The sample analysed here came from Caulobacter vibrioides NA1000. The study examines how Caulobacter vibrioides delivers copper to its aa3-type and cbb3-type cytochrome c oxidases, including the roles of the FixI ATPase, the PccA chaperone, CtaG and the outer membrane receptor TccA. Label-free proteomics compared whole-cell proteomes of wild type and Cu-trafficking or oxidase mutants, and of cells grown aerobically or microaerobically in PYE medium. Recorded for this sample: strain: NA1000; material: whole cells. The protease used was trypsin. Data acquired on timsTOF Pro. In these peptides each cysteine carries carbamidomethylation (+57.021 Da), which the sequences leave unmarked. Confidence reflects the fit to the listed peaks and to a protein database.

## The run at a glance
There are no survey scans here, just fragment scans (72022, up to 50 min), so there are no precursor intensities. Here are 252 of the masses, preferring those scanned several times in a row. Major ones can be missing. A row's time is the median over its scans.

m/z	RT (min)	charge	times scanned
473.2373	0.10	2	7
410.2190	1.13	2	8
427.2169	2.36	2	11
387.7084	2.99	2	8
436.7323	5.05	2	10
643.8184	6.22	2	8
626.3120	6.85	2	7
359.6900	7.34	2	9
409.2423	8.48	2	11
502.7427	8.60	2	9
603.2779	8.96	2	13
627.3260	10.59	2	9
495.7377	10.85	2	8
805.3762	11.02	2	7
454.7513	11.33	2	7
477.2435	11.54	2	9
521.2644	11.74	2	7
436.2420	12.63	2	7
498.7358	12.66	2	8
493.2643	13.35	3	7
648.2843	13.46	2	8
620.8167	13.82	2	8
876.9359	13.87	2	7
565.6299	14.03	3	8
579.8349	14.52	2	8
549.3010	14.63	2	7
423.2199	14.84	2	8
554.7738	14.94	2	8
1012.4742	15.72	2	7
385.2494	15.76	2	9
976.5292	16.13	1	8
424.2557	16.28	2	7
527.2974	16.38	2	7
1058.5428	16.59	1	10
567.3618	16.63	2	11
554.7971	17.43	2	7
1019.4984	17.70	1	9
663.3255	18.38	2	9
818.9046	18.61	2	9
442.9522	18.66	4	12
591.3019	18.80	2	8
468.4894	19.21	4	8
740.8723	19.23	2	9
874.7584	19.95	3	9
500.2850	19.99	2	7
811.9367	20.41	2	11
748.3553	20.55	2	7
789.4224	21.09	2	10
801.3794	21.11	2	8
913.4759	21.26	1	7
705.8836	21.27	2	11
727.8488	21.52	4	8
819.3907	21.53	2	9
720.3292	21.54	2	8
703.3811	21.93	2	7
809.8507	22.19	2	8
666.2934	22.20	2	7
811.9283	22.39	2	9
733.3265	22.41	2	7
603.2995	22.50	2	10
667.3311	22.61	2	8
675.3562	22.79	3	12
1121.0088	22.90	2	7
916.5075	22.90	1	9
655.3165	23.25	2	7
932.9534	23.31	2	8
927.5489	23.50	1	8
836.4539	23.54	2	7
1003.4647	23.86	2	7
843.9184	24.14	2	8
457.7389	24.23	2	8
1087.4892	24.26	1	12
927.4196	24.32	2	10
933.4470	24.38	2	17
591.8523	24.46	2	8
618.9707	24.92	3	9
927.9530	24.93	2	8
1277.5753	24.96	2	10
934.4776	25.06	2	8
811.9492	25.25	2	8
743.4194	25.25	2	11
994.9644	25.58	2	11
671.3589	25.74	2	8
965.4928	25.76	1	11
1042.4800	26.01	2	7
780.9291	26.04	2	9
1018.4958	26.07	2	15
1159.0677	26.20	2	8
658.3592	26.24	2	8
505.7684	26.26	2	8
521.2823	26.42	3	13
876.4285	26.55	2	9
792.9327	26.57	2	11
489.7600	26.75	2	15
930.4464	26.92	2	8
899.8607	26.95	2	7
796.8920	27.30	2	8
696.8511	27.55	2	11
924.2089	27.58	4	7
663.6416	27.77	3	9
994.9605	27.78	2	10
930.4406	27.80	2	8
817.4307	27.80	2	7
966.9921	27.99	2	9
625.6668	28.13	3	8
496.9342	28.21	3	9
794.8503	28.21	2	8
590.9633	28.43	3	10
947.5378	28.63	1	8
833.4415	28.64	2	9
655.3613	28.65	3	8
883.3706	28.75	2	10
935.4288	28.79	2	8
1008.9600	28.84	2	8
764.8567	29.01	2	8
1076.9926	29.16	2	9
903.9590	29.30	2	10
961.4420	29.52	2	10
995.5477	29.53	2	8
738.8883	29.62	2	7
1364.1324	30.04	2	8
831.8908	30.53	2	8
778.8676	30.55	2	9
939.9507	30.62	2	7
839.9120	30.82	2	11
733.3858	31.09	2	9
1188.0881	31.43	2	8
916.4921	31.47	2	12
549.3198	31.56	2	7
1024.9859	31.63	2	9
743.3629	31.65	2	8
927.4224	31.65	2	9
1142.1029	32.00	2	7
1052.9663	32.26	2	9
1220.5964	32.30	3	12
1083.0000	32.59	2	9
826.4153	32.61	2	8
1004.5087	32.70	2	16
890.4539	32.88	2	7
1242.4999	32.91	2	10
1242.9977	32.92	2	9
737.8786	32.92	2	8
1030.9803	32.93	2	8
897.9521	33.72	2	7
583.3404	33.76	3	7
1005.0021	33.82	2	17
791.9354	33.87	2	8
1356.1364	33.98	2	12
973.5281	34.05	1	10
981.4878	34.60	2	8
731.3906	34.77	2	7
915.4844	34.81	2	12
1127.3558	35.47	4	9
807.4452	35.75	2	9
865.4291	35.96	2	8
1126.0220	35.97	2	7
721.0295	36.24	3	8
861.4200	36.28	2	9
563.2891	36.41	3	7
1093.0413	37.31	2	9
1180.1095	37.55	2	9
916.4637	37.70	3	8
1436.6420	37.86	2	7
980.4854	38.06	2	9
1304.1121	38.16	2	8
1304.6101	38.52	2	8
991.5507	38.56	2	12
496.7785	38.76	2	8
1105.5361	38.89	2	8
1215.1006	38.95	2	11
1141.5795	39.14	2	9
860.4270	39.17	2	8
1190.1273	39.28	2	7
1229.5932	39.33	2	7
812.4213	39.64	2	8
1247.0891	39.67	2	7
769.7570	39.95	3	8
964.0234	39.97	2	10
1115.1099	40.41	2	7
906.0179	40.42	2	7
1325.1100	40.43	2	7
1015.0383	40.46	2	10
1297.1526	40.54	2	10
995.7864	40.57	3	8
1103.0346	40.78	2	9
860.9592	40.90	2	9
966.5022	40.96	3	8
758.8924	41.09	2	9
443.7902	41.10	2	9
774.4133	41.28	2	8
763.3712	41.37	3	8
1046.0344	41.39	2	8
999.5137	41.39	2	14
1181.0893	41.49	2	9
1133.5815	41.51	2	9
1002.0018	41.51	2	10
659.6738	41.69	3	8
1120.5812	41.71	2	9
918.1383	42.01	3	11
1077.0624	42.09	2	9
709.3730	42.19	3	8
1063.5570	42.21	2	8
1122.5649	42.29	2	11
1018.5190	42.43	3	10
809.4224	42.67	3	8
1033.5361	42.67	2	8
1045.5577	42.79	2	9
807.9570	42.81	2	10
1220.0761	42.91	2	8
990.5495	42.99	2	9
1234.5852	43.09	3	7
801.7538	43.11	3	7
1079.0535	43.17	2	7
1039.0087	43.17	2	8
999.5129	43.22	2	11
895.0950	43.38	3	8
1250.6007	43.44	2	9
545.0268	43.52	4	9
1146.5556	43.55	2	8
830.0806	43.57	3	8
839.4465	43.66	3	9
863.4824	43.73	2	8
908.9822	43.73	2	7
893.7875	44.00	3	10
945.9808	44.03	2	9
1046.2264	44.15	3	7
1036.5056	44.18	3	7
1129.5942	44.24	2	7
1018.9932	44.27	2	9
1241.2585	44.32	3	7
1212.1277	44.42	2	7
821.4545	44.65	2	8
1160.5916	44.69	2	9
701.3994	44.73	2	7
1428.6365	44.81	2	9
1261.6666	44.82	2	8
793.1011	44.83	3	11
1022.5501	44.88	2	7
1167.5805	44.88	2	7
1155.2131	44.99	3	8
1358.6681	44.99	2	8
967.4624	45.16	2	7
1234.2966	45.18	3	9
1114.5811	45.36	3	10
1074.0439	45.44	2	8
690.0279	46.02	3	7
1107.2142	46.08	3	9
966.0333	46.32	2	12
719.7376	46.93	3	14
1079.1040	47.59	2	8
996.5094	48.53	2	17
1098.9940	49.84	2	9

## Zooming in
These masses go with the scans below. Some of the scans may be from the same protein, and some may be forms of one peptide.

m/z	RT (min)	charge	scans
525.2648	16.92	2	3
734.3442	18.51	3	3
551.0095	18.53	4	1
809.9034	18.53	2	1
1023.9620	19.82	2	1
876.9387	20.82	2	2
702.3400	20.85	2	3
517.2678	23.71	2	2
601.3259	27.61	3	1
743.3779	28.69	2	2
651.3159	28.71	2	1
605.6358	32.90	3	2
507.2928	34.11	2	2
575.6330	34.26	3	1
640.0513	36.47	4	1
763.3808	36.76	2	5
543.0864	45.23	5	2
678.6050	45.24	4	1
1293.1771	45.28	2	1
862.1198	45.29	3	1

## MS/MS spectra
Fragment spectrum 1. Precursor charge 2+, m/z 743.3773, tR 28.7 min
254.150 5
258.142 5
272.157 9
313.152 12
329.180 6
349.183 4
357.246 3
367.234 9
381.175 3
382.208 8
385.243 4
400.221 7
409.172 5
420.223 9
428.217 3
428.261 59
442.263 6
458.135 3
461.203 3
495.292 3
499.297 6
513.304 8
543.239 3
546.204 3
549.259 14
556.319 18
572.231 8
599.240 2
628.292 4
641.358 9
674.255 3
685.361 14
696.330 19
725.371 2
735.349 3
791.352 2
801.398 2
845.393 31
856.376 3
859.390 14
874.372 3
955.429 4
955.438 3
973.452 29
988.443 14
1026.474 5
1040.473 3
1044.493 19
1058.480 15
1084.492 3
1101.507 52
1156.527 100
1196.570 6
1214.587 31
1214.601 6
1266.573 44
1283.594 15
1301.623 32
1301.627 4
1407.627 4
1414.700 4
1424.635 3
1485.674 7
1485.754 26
Rank 1: AISLGAQCEGAPGVR 99%
Marked peaks: 254.150 (b3-H2O), 258.142 (internal SLG), 272.157 (b3), 329.180 (internal SLGA), 357.246 (a4), 367.234 (b4-H2O), 385.243 (b4), 428.261 (y4), 442.263 (b5), 495.292 (b6-H2O), 499.297 (y5), 513.304 (b6), 556.319 (y6), 641.358 (b7), 685.361 (y7), 801.398 (b8), 845.393 (y8), 955.438 (y9-H2O), 973.452 (y9), 1026.474 (y10-H2O), 1040.473 (b11-H2O), 1044.493 (y10), 1058.480 (b11), 1084.492 (y11-NH3), 1101.507 (y11), 1196.570 (y12-H2O), 1214.601 (y12), 1283.594 (y13-H2O), 1301.627 (y13), 1414.700 (y14), 1485.754 (parent)
Likely co-fragmented peptide: TTQPAEYFEASSR/2 at m/z 743.84, with 349.183 (y3), 549.259 (y5), 628.292 (b6), 696.330 (y6), 791.352 (b7), 859.390 (y7), 1156.527 (y10)

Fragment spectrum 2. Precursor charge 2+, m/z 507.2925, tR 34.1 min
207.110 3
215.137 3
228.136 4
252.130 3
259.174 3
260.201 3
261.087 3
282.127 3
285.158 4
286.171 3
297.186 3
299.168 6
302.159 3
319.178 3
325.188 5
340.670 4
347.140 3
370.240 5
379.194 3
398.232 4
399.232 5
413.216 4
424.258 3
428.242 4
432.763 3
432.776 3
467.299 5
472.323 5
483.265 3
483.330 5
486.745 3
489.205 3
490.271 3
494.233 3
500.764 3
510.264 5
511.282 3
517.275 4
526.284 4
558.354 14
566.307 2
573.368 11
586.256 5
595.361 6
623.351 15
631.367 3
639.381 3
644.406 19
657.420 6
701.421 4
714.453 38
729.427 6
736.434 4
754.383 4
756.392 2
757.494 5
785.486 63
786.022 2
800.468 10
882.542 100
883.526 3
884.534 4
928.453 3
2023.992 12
Rank 1: MPAGVGQLIK 99%
Marked peaks: 228.136 (internal AGV), 260.201 (y2), 282.127 (b3-H2O), 299.168 (internal GQL), 325.188 (internal PAGV), 483.330 (y4-H2O), 510.264 (internal PAGVGQ), 558.354 (y5), 657.420 (y6), 714.453 (y7), 754.383 (b8), 785.486 (y8), 882.542 (y9)

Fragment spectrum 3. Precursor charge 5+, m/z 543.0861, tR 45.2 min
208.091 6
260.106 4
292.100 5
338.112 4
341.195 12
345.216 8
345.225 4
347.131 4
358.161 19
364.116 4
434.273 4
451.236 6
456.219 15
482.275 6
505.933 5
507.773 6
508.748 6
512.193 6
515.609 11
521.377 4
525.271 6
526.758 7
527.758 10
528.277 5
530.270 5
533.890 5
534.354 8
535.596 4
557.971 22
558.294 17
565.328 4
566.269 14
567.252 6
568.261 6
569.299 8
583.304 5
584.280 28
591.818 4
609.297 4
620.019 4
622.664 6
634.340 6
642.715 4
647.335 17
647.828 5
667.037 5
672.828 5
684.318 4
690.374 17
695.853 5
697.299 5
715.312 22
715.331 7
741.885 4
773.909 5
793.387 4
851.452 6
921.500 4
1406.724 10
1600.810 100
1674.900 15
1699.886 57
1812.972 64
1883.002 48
Rank 1: SRPDLDRPDLQIHGVLAIMQDHGK 99%
Marked peaks: 260.106 (internal MQ), 341.195 (b3), 358.161 (y6++), 456.219 (b4), 512.193 (internal MQDH), 526.758 (b9++), 566.269 (y5-H2O), 567.252 (y5-NH3), 569.299 (b5), 583.304 (b10++), 584.280 (y5), 647.335 (b11++), 684.318 (b6), 697.299 (y6-H2O), 715.312 (y6), 773.909 (y14++), 1406.724 (b12), 1600.810 (b14), 1699.886 (b15), 1812.972 (b16)

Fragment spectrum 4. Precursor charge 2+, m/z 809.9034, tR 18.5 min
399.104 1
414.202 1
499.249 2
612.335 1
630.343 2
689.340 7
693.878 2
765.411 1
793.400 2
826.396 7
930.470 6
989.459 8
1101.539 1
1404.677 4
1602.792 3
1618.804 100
Rank 1: SKAETIYHPVGTCR 60%
Marked peaks: 499.249 (b5-H2O), 612.335 (b6-H2O), 630.343 (b6), 689.340 (y6), 765.411 (a7), 793.400 (b7), 826.396 (y7), 930.470 (b8), 989.459 (y8), 1618.804 (parent)

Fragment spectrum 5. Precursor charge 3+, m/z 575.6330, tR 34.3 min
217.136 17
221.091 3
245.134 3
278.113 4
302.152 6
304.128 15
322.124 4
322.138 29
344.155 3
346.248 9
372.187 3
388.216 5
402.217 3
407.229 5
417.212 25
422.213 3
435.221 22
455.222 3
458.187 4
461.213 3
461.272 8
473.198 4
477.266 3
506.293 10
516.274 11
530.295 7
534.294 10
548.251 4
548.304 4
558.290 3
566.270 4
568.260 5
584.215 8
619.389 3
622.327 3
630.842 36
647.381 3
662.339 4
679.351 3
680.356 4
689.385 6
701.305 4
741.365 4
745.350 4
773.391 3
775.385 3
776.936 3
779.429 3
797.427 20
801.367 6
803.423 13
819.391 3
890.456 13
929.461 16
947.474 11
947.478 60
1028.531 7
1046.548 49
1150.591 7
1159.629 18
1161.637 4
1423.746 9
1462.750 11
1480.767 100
Rank 1: MIGYTLVGSNDLDKAK 99%
Marked peaks: 217.136 (a2), 221.091 (internal GY), 245.134 (b2), 302.152 (b3), 304.128 (internal GYT-H2O), 322.138 (internal GYT), 346.248 (y3), 402.217 (y7++), 435.221 (internal IGYT), 458.187 (internal NDLD), 461.272 (y4), 548.251 (b5-H2O), 566.270 (b5), 622.327 (y12-NH3++), 630.842 (y12++), 679.351 (b6), 689.385 (y6), 797.427 (y15++), 803.423 (y7), 890.456 (y8), 929.461 (y9-H2O), 947.478 (y9), 1028.531 (y10-H2O), 1046.548 (y10), 1159.629 (y11), 1423.746 (y13), 1462.750 (y14-H2O), 1480.767 (y14)

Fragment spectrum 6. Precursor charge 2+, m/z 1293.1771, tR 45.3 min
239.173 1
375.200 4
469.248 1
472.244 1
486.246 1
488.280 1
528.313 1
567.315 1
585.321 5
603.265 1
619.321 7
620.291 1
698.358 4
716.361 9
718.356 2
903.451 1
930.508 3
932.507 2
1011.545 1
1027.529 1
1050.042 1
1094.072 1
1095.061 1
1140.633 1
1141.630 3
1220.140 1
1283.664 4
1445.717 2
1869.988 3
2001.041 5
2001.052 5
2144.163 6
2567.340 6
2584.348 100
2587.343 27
Rank 1: VIDASVMPTLIGGNTN[Deamidated]APTIMIAER 40%; VIDASVMPTLIGGN[Deamidated]TNAPTIMIAER 40%; VIDASVMPTLIGGNTNAPTIMIAER with an M+1 precursor 5%
Marked peaks (top candidate): 375.200 (y3), 488.280 (y4), 567.315 (b6-H2O), 585.321 (b6), 619.321 (y5), 698.358 (b7-H2O), 716.361 (b7), 930.508 (y8), 1094.072 (y21++), 1140.633 (b11), 1445.717 (y14), 1869.988 (y18), 2001.041 (y19)

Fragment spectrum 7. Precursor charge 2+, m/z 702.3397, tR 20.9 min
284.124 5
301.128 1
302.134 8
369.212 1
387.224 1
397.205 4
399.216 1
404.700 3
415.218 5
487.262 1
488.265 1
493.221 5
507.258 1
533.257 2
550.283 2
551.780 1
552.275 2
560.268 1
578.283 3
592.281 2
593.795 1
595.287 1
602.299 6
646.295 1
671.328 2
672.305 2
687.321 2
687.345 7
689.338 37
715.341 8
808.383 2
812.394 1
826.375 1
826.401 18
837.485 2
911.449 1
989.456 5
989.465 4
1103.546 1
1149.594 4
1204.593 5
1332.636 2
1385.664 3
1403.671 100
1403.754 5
Rank 1: AETIYHPVGTCR 99%
Marked peaks: 284.124 (b3-H2O), 301.128 (internal YH), 302.134 (b3), 387.224 (a4), 397.205 (b4-H2O), 404.700 (y7-H2O++), 415.218 (b4), 493.221 (y4), 550.283 (a5), 551.780 (y9++), 560.268 (b5-H2O), 578.283 (b5), 592.281 (y5), 593.795 (y10-NH3++), 602.299 (y10++), 671.328 (y6-H2O), 672.305 (y6-NH3), 687.345 (a6), 689.338 (y6), 715.341 (b6), 808.383 (y7-H2O), 812.394 (b7), 826.401 (y7), 911.449 (b8), 989.465 (y8), 1332.636 (y11), 1403.671 (parent)

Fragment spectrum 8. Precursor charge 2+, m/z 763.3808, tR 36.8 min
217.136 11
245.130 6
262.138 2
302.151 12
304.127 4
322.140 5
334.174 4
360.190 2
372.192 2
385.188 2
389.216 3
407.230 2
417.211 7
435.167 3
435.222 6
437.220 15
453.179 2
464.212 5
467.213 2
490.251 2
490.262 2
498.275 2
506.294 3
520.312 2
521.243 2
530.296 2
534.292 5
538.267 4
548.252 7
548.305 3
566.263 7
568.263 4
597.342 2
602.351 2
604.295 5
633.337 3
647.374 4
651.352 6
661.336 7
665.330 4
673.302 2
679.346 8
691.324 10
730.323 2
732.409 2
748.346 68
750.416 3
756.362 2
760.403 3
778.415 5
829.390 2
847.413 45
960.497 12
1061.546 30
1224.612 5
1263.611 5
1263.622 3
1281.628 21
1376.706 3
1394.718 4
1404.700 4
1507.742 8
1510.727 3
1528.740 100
Against scan 5, this peptide measures about 199.13 Da lighter. Shared peaks include that scan's b2, b3, b5 and b6. Shifted by that mass: scan 5's y4 to 262.138 (y2 here), y6 to 490.251 (y4 here), y7 to 604.295 (y5 here), y8 to 691.324 (y6 here), y9 to 748.346 (y7 here).
Rank 1: MIGYTLVGSNDLDK 99%
Marked peaks: 217.136 (a2), 245.130 (b2), 262.138 (y2), 302.151 (b3), 304.127 (internal GYT-H2O), 322.140 (internal GYT), 334.174 (internal IGY), 435.222 (internal IGYT), 490.251 (y4), 538.267 (a5), 548.252 (b5-H2O), 566.263 (b5), 604.295 (y5), 651.352 (a6), 661.336 (b6-H2O), 679.346 (b6), 691.324 (y6), 748.346 (y7), 750.416 (a7), 760.403 (b7-H2O), 778.415 (b7), 847.413 (y8), 960.497 (y9), 1061.546 (y10), 1224.612 (y11), 1263.622 (y12-H2O), 1281.628 (y12), 1376.706 (y13-H2O), 1394.718 (y13)

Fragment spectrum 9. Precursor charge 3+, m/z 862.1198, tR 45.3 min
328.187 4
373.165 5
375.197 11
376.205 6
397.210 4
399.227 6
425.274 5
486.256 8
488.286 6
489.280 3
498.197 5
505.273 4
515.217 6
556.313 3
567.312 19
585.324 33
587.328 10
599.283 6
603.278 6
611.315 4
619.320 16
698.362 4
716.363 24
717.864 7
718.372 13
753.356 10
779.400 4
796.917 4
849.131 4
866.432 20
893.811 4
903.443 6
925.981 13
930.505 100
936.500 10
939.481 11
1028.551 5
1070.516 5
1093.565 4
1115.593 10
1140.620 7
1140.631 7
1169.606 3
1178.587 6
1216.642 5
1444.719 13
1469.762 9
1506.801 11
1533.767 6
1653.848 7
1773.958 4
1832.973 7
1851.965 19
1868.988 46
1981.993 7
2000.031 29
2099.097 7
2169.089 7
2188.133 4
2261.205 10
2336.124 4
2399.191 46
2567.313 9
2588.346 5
Rank 1: VIDASVMPTLIGGNTNAPTIMIAER 99%
Marked peaks: 328.187 (b3), 375.197 (y3), 399.227 (b4), 425.274 (internal PTLI), 486.256 (b5), 488.286 (y4), 556.313 (internal PTIMI), 567.312 (b6-H2O), 585.324 (b6), 619.320 (y5), 698.362 (b7-H2O), 716.363 (b7), 779.400 (y15++), 925.981 (y18-H2O++), 930.505 (y8), 1093.565 (y21++), 1115.593 (y10), 1140.631 (b11), 1216.642 (y11), 1444.719 (y14), 1469.762 (b15), 1653.848 (y16-NH3), 1851.965 (y18-NH3), 1868.988 (y18), 1981.993 (y19-H2O), 2000.031 (y19), 2099.097 (y20), 2169.089 (y21-NH3)

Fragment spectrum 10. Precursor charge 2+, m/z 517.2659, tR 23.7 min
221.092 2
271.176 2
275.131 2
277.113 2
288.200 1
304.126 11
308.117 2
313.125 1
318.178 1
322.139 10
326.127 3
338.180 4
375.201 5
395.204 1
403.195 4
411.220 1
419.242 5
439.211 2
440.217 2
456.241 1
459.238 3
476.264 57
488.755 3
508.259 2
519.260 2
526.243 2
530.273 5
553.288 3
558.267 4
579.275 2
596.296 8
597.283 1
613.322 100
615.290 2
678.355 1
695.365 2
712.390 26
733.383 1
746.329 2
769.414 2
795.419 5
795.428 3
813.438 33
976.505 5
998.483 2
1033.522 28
Rank 1: GYTVHGMLR 99%
Marked peaks: 221.092 (b2), 271.176 (y2-NH3), 288.200 (y2), 304.126 (b3-H2O), 322.139 (b3), 326.127 (internal HGM), 338.180 (internal TVH), 395.204 (internal TVHG), 403.195 (b4-H2O), 419.242 (y3), 439.211 (internal HGML), 459.238 (y4-NH3), 476.264 (y4), 488.755 (y8++), 508.259 (parent-H2O++), 530.273 (a5), 558.267 (b5), 596.296 (y5-NH3), 597.283 (b6-H2O), 613.322 (y5), 615.290 (b6), 695.365 (y6-NH3), 712.390 (y6), 746.329 (b7), 795.428 (y7-H2O), 813.438 (y7), 976.505 (y8), 1033.522 (parent)

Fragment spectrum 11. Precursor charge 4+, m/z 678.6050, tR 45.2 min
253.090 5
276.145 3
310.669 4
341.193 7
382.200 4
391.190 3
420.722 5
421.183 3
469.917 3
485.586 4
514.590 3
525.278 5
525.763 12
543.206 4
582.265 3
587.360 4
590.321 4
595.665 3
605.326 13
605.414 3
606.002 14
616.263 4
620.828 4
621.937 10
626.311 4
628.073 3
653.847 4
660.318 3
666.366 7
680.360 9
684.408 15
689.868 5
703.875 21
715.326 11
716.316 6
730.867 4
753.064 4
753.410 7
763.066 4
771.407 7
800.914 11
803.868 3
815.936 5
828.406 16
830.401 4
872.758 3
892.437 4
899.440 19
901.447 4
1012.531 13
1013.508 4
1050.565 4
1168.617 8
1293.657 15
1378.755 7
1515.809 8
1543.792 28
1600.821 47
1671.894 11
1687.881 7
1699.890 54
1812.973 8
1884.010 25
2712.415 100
The same neutral mass as scan 3, at another charge and at about the same time. Recurring here: that scan's b3, b14, b15, b16 and y6.
Rank 1: SRPDLDRPDLQIHGVLAIMQDHGK 90%
Marked peaks: 341.193 (b3), 420.722 (b7++), 666.366 (b18+++), 703.875 (b12++), 715.326 (y6), 800.914 (b14++), 828.406 (y7), 899.440 (y8), 1012.531 (y9), 1168.617 (y11), 1293.657 (b11), 1515.809 (a13), 1543.792 (b13), 1600.821 (b14), 1671.894 (a15), 1699.890 (b15), 1812.973 (b16), 1884.010 (b17)

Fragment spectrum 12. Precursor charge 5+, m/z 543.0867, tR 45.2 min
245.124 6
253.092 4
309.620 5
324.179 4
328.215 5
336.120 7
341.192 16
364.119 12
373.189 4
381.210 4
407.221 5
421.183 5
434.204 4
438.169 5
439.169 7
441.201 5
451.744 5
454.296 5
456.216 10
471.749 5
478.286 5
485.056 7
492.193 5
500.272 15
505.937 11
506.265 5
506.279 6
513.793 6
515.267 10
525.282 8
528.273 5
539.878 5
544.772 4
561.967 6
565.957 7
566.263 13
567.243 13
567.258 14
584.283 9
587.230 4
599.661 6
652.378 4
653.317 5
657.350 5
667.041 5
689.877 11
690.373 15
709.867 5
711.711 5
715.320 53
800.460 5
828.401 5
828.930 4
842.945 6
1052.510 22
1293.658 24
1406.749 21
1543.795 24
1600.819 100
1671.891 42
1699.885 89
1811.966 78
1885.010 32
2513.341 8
The same precursor as scan 3 and at about the same time. Shared peaks include scan 3's b3, b4, b12, b14, b15, y5 and y6.
Rank 1: SRPDLDRPDLQIHGVLAIMQDHGK 90%
Marked peaks: 253.092 (internal DH), 341.192 (b3), 373.189 (internal IMQ), 438.169 (internal QDHG), 441.201 (internal PDLD), 456.216 (b4), 515.267 (b13+++), 566.263 (y5-H2O), 567.258 (y5-NH3), 584.283 (y5), 715.320 (y6), 828.401 (y7), 1052.510 (b9), 1293.658 (b11), 1406.749 (b12), 1543.795 (b13), 1600.819 (b14), 1671.891 (a15), 1699.885 (b15)

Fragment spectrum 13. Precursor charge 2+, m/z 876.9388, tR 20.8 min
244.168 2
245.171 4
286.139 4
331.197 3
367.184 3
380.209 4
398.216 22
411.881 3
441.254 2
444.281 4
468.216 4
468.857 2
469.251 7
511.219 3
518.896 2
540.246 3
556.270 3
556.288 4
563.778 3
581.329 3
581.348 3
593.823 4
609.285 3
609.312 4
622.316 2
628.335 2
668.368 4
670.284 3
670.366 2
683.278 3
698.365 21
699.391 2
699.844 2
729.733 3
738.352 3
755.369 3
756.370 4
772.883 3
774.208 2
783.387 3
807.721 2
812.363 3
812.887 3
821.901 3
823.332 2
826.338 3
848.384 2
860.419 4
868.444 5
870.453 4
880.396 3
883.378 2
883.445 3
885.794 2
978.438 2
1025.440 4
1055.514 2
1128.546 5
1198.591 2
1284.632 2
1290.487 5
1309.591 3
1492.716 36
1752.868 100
Rank 1: unassigned

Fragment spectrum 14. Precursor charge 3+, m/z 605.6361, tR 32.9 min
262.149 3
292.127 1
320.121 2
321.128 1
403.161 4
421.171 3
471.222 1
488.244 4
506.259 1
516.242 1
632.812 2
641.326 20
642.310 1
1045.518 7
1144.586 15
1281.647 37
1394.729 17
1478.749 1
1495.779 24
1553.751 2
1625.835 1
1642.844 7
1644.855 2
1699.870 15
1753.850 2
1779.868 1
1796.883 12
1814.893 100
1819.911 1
Rank 1: DGFTLHVCQLRPESR 99%
Marked peaks: 262.149 (y2), 292.127 (a3), 320.121 (b3), 403.161 (b4-H2O), 421.171 (b4), 471.222 (y4-NH3), 488.244 (y4), 516.242 (b5-H2O), 632.812 (y10-NH3++), 641.326 (y10++), 1045.518 (y8), 1144.586 (y9), 1281.647 (y10), 1394.729 (y11), 1478.749 (y12-NH3), 1495.779 (y12), 1553.751 (b13), 1642.844 (y13), 1699.870 (y14), 1814.893 (parent)

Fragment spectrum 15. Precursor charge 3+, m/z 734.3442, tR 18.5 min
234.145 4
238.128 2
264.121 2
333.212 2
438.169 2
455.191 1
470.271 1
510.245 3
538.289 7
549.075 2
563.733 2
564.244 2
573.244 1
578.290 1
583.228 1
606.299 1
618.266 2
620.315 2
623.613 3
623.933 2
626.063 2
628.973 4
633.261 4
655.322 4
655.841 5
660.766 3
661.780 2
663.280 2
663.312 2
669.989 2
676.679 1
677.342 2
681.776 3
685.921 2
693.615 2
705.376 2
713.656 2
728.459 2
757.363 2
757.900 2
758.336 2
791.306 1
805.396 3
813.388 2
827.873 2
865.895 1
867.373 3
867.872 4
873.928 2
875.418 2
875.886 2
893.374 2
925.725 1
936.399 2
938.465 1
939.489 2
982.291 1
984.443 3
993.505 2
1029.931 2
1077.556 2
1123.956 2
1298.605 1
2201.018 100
Rank 1: SETHHAGGDAYHGGSGPLHVSK 90%
Marked peaks: 234.145 (y2), 333.212 (y3), 455.191 (b4), 470.271 (y4), 538.289 (y11++), 563.733 (b11++), 660.766 (b13++), 663.280 (b6), 805.396 (y17++), 873.928 (y18++), 984.443 (b20++), 2201.018 (parent)

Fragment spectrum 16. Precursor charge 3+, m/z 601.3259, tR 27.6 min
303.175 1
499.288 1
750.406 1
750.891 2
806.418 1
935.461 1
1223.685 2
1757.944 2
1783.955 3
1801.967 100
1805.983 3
Rank 1: RRPATLTAEGVAFEQR 90%
Marked peaks: 303.175 (y2), 750.406 (b14++), 806.418 (y7), 935.461 (y8), 1223.685 (b12), 1801.967 (parent)

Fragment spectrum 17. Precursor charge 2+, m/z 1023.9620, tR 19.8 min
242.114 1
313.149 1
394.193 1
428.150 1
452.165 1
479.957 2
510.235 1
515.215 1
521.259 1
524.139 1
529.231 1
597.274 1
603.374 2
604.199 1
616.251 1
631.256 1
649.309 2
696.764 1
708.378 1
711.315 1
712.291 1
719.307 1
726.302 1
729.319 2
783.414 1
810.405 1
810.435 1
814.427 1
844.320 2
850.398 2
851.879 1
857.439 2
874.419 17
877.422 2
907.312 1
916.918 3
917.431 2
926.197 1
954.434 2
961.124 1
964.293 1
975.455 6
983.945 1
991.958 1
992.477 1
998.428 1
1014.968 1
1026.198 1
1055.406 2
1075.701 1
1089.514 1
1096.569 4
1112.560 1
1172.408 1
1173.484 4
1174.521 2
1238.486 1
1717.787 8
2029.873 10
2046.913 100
Rank 1: SQNPTSNDDLTPQQQM[Oxidation]AR 90%
Marked peaks: 313.149 (internal NPT), 510.235 (b5-H2O), 521.259 (y4), 649.309 (y5), 711.315 (b7-H2O), 712.291 (b7-NH3), 729.319 (b7), 850.398 (y15-H2O++), 874.419 (y7), 975.455 (y8), 991.958 (parent-CH4SO++), 1014.968 (parent-H2O++), 1717.787 (y15), 2046.913 (parent)

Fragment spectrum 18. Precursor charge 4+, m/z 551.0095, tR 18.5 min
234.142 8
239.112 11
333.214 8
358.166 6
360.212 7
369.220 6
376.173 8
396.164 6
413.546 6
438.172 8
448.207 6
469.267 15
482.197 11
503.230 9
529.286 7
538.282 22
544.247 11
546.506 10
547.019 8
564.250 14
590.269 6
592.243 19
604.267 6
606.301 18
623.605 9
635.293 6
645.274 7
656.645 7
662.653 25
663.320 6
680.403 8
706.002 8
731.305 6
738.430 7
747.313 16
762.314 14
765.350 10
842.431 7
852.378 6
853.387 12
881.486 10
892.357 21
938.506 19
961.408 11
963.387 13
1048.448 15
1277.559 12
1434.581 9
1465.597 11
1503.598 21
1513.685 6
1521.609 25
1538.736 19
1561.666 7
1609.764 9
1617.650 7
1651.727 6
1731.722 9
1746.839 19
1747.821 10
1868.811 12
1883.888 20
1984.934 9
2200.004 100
The same neutral mass as scan 15, in a different charge state and at about the same time. Shared peaks include that scan's y2, y3 and y11++.
Rank 1: SETHHAGGDAYHGGSGPLHVSK 99%
Marked peaks: 234.142 (y2), 239.112 (internal TH), 333.214 (y3), 360.212 (y7-H2O++), 369.220 (y7++), 376.173 (internal THH), 413.546 (y12+++), 482.197 (b10++), 529.286 (y11-H2O++), 538.282 (y11++), 546.506 (parent-H2O++++), 564.250 (a5), 592.243 (b5), 623.605 (b19+++), 645.274 (b6-H2O), 680.403 (y6), 881.486 (y9), 892.357 (b9), 938.506 (y10), 963.387 (b10), 1503.598 (b16-H2O), 1521.609 (b16), 1538.736 (y16), 1609.764 (y17), 1731.722 (b18), 1746.839 (y18), 1868.811 (b19), 1883.888 (y19), 1984.934 (y20)

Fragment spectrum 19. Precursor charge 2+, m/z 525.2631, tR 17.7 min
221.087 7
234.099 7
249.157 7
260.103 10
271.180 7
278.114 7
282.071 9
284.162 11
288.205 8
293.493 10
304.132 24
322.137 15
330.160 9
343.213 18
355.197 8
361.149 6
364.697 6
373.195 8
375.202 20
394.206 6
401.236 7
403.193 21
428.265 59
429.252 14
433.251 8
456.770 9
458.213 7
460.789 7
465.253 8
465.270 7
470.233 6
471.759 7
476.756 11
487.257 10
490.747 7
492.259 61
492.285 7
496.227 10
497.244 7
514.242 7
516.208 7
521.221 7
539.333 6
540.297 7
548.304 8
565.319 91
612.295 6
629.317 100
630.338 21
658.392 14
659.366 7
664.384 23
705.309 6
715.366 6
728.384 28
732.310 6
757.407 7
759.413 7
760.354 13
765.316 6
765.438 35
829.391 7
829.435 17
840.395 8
Compared with scan 10, the neutral mass is about 15.99 Da heavier. Recurring here: that scan's b3 and y2. Moved by the same mass: that scan's y4 to 492.259, y5 to 629.317, y6 to 728.384, y7 to 829.435.
Rank 1: GYTVHGM[Oxidation]LR 99%
Marked peaks: 271.180 (y2-NH3), 288.205 (y2), 304.132 (b3-H2O), 322.137 (b3), 364.697 (y6++), 403.193 (b4-H2O), 492.259 (y4), 565.319 (y5-CH4SO), 612.295 (y5-NH3), 629.317 (y5), 664.384 (y6-CH4SO), 728.384 (y6), 765.438 (y7-CH4SO), 829.435 (y7)

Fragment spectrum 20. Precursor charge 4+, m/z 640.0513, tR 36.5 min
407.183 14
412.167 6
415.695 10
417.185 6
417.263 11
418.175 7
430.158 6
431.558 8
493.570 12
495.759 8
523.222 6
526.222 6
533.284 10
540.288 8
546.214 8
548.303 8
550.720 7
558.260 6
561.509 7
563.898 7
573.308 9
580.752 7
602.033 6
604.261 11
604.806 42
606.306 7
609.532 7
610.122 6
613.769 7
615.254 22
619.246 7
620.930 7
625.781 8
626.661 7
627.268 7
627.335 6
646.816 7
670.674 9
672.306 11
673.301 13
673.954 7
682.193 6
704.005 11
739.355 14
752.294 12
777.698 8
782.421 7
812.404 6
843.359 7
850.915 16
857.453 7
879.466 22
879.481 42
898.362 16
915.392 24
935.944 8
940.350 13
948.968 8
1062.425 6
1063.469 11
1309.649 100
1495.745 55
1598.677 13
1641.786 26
Rank 1: DKGEQNWGFWTEAEPHLDNRK 99%
Marked peaks: 417.263 (y3), 495.759 (y8-H2O++), 523.222 (b9-NH3++), 540.288 (y9++), 558.260 (b5), 604.806 (y10++), 646.816 (y11-NH3++), 672.306 (b6), 739.355 (y12-H2O++), 782.421 (y6), 879.481 (y7), 898.362 (b8-NH3), 915.392 (b8), 1309.649 (y11), 1495.745 (y12)

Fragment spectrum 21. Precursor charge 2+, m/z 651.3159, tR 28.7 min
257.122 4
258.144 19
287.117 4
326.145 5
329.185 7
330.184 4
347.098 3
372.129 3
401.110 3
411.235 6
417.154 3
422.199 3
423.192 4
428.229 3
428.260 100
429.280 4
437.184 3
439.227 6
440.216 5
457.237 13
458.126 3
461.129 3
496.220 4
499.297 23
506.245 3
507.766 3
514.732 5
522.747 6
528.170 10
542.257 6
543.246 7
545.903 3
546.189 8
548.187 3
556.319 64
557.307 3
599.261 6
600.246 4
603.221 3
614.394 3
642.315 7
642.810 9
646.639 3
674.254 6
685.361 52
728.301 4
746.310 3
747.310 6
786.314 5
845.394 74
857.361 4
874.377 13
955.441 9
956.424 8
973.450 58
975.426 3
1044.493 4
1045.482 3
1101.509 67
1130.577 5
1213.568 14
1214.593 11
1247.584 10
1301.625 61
Relative to scan 1, this peptide measures about 184.12 Da lighter. Recurring here: that scan's y5, y6, y7, y8, y9, y10, y11 and y12. Shifted by that mass: scan 1's b5 to 258.144 (b3 here), b6 to 329.185 (b4 here), b7 to 457.237 (b5 here), b11 to 874.377 (b9 here).
Rank 1: SLGAQCEGAPGVR 99%
Marked peaks: 257.122 (internal GAQ), 258.144 (b3), 329.185 (b4), 411.235 (y4-NH3), 417.154 (internal GAQC), 428.260 (y4), 439.227 (b5-H2O), 440.216 (b5-NH3), 457.237 (b5), 499.297 (y5), 522.747 (y10++), 542.257 (y11-H2O++), 556.319 (y6), 599.261 (b6-H2O), 600.246 (b6-NH3), 642.315 (parent-H2O++), 685.361 (y7), 728.301 (b7-H2O), 746.310 (b7), 786.314 (b8-NH3), 845.394 (y8), 874.377 (b9), 955.441 (y9-H2O), 956.424 (y9-NH3), 973.450 (y9), 1044.493 (y10), 1101.509 (y11), 1214.593 (y12), 1301.625 (parent)

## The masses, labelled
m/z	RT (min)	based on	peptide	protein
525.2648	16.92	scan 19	GYTVHGM[Oxidation]LR	gmd
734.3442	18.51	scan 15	SETHHAGGDAYHGGSGPLHVSK	Choline dehydrogenase (A0A0H3CBD0)
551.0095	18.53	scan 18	SETHHAGGDAYHGGSGPLHVSK	Choline dehydrogenase (A0A0H3CBD0)
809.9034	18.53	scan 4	SKAETIYHPVGTCR (uncertain)	Choline dehydrogenase (A0A0H3CBD0), if the peptide is right
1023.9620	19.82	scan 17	SQNPTSNDDLTPQQQM[Oxidation]AR	ctaG
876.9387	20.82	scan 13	no label	-
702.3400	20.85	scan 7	AETIYHPVGTCR	Choline dehydrogenase (A0A0H3CBD0)
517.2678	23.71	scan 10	GYTVHGMLR	gmd
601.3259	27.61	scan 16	RRPATLTAEGVAFEQR	MarR-family transcriptional regulator (A0A0H3CC21)
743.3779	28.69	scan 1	AISLGAQCEGAPGVR	Glyoxalase family protein (A0A0H3C765)
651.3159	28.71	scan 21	SLGAQCEGAPGVR	Glyoxalase family protein (A0A0H3C765)
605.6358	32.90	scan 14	DGFTLHVCQLRPESR	Choline dehydrogenase (A0A0H3CBD0)
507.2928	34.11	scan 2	MPAGVGQLIK	Choline dehydrogenase (A0A0H3CBD0)
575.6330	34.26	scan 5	MIGYTLVGSNDLDKAK	Glyoxalase family protein (A0A0H3C765)
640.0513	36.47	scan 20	DKGEQNWGFWTEAEPHLDNRK	Choline dehydrogenase (A0A0H3CBD0)
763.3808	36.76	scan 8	MIGYTLVGSNDLDK	Glyoxalase family protein (A0A0H3C765)
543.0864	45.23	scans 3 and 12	SRPDLDRPDLQIHGVLAIMQDHGK	Choline dehydrogenase (A0A0H3CBD0)
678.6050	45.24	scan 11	SRPDLDRPDLQIHGVLAIMQDHGK	Choline dehydrogenase (A0A0H3CBD0)
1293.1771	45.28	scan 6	VIDASVMPTLIGGNTN[Deamidated]APTIMIAER (modification uncertain)	Choline dehydrogenase (A0A0H3CBD0)
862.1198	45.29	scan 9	VIDASVMPTLIGGNTNAPTIMIAER	Choline dehydrogenase (A0A0H3CBD0)

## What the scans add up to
- Scans 1, 5, 8 and 21: 4 peptides of Glyoxalase family protein (CCNA_01038, A0A0H3C765). These scans cover residues 1-16 and 86-100 of its 129 residues.
- Scans 2, 3, 6, 7, 9, 11, 12, 14, 15, 18 and 20: 7 peptides of Choline dehydrogenase (CCNA_02725, A0A0H3CBD0). These scans cover residues 48-78, 129-150, 350-373, 379-393, 467-478 and 503-527 of its 555 residues. Scan 4 may belong here too.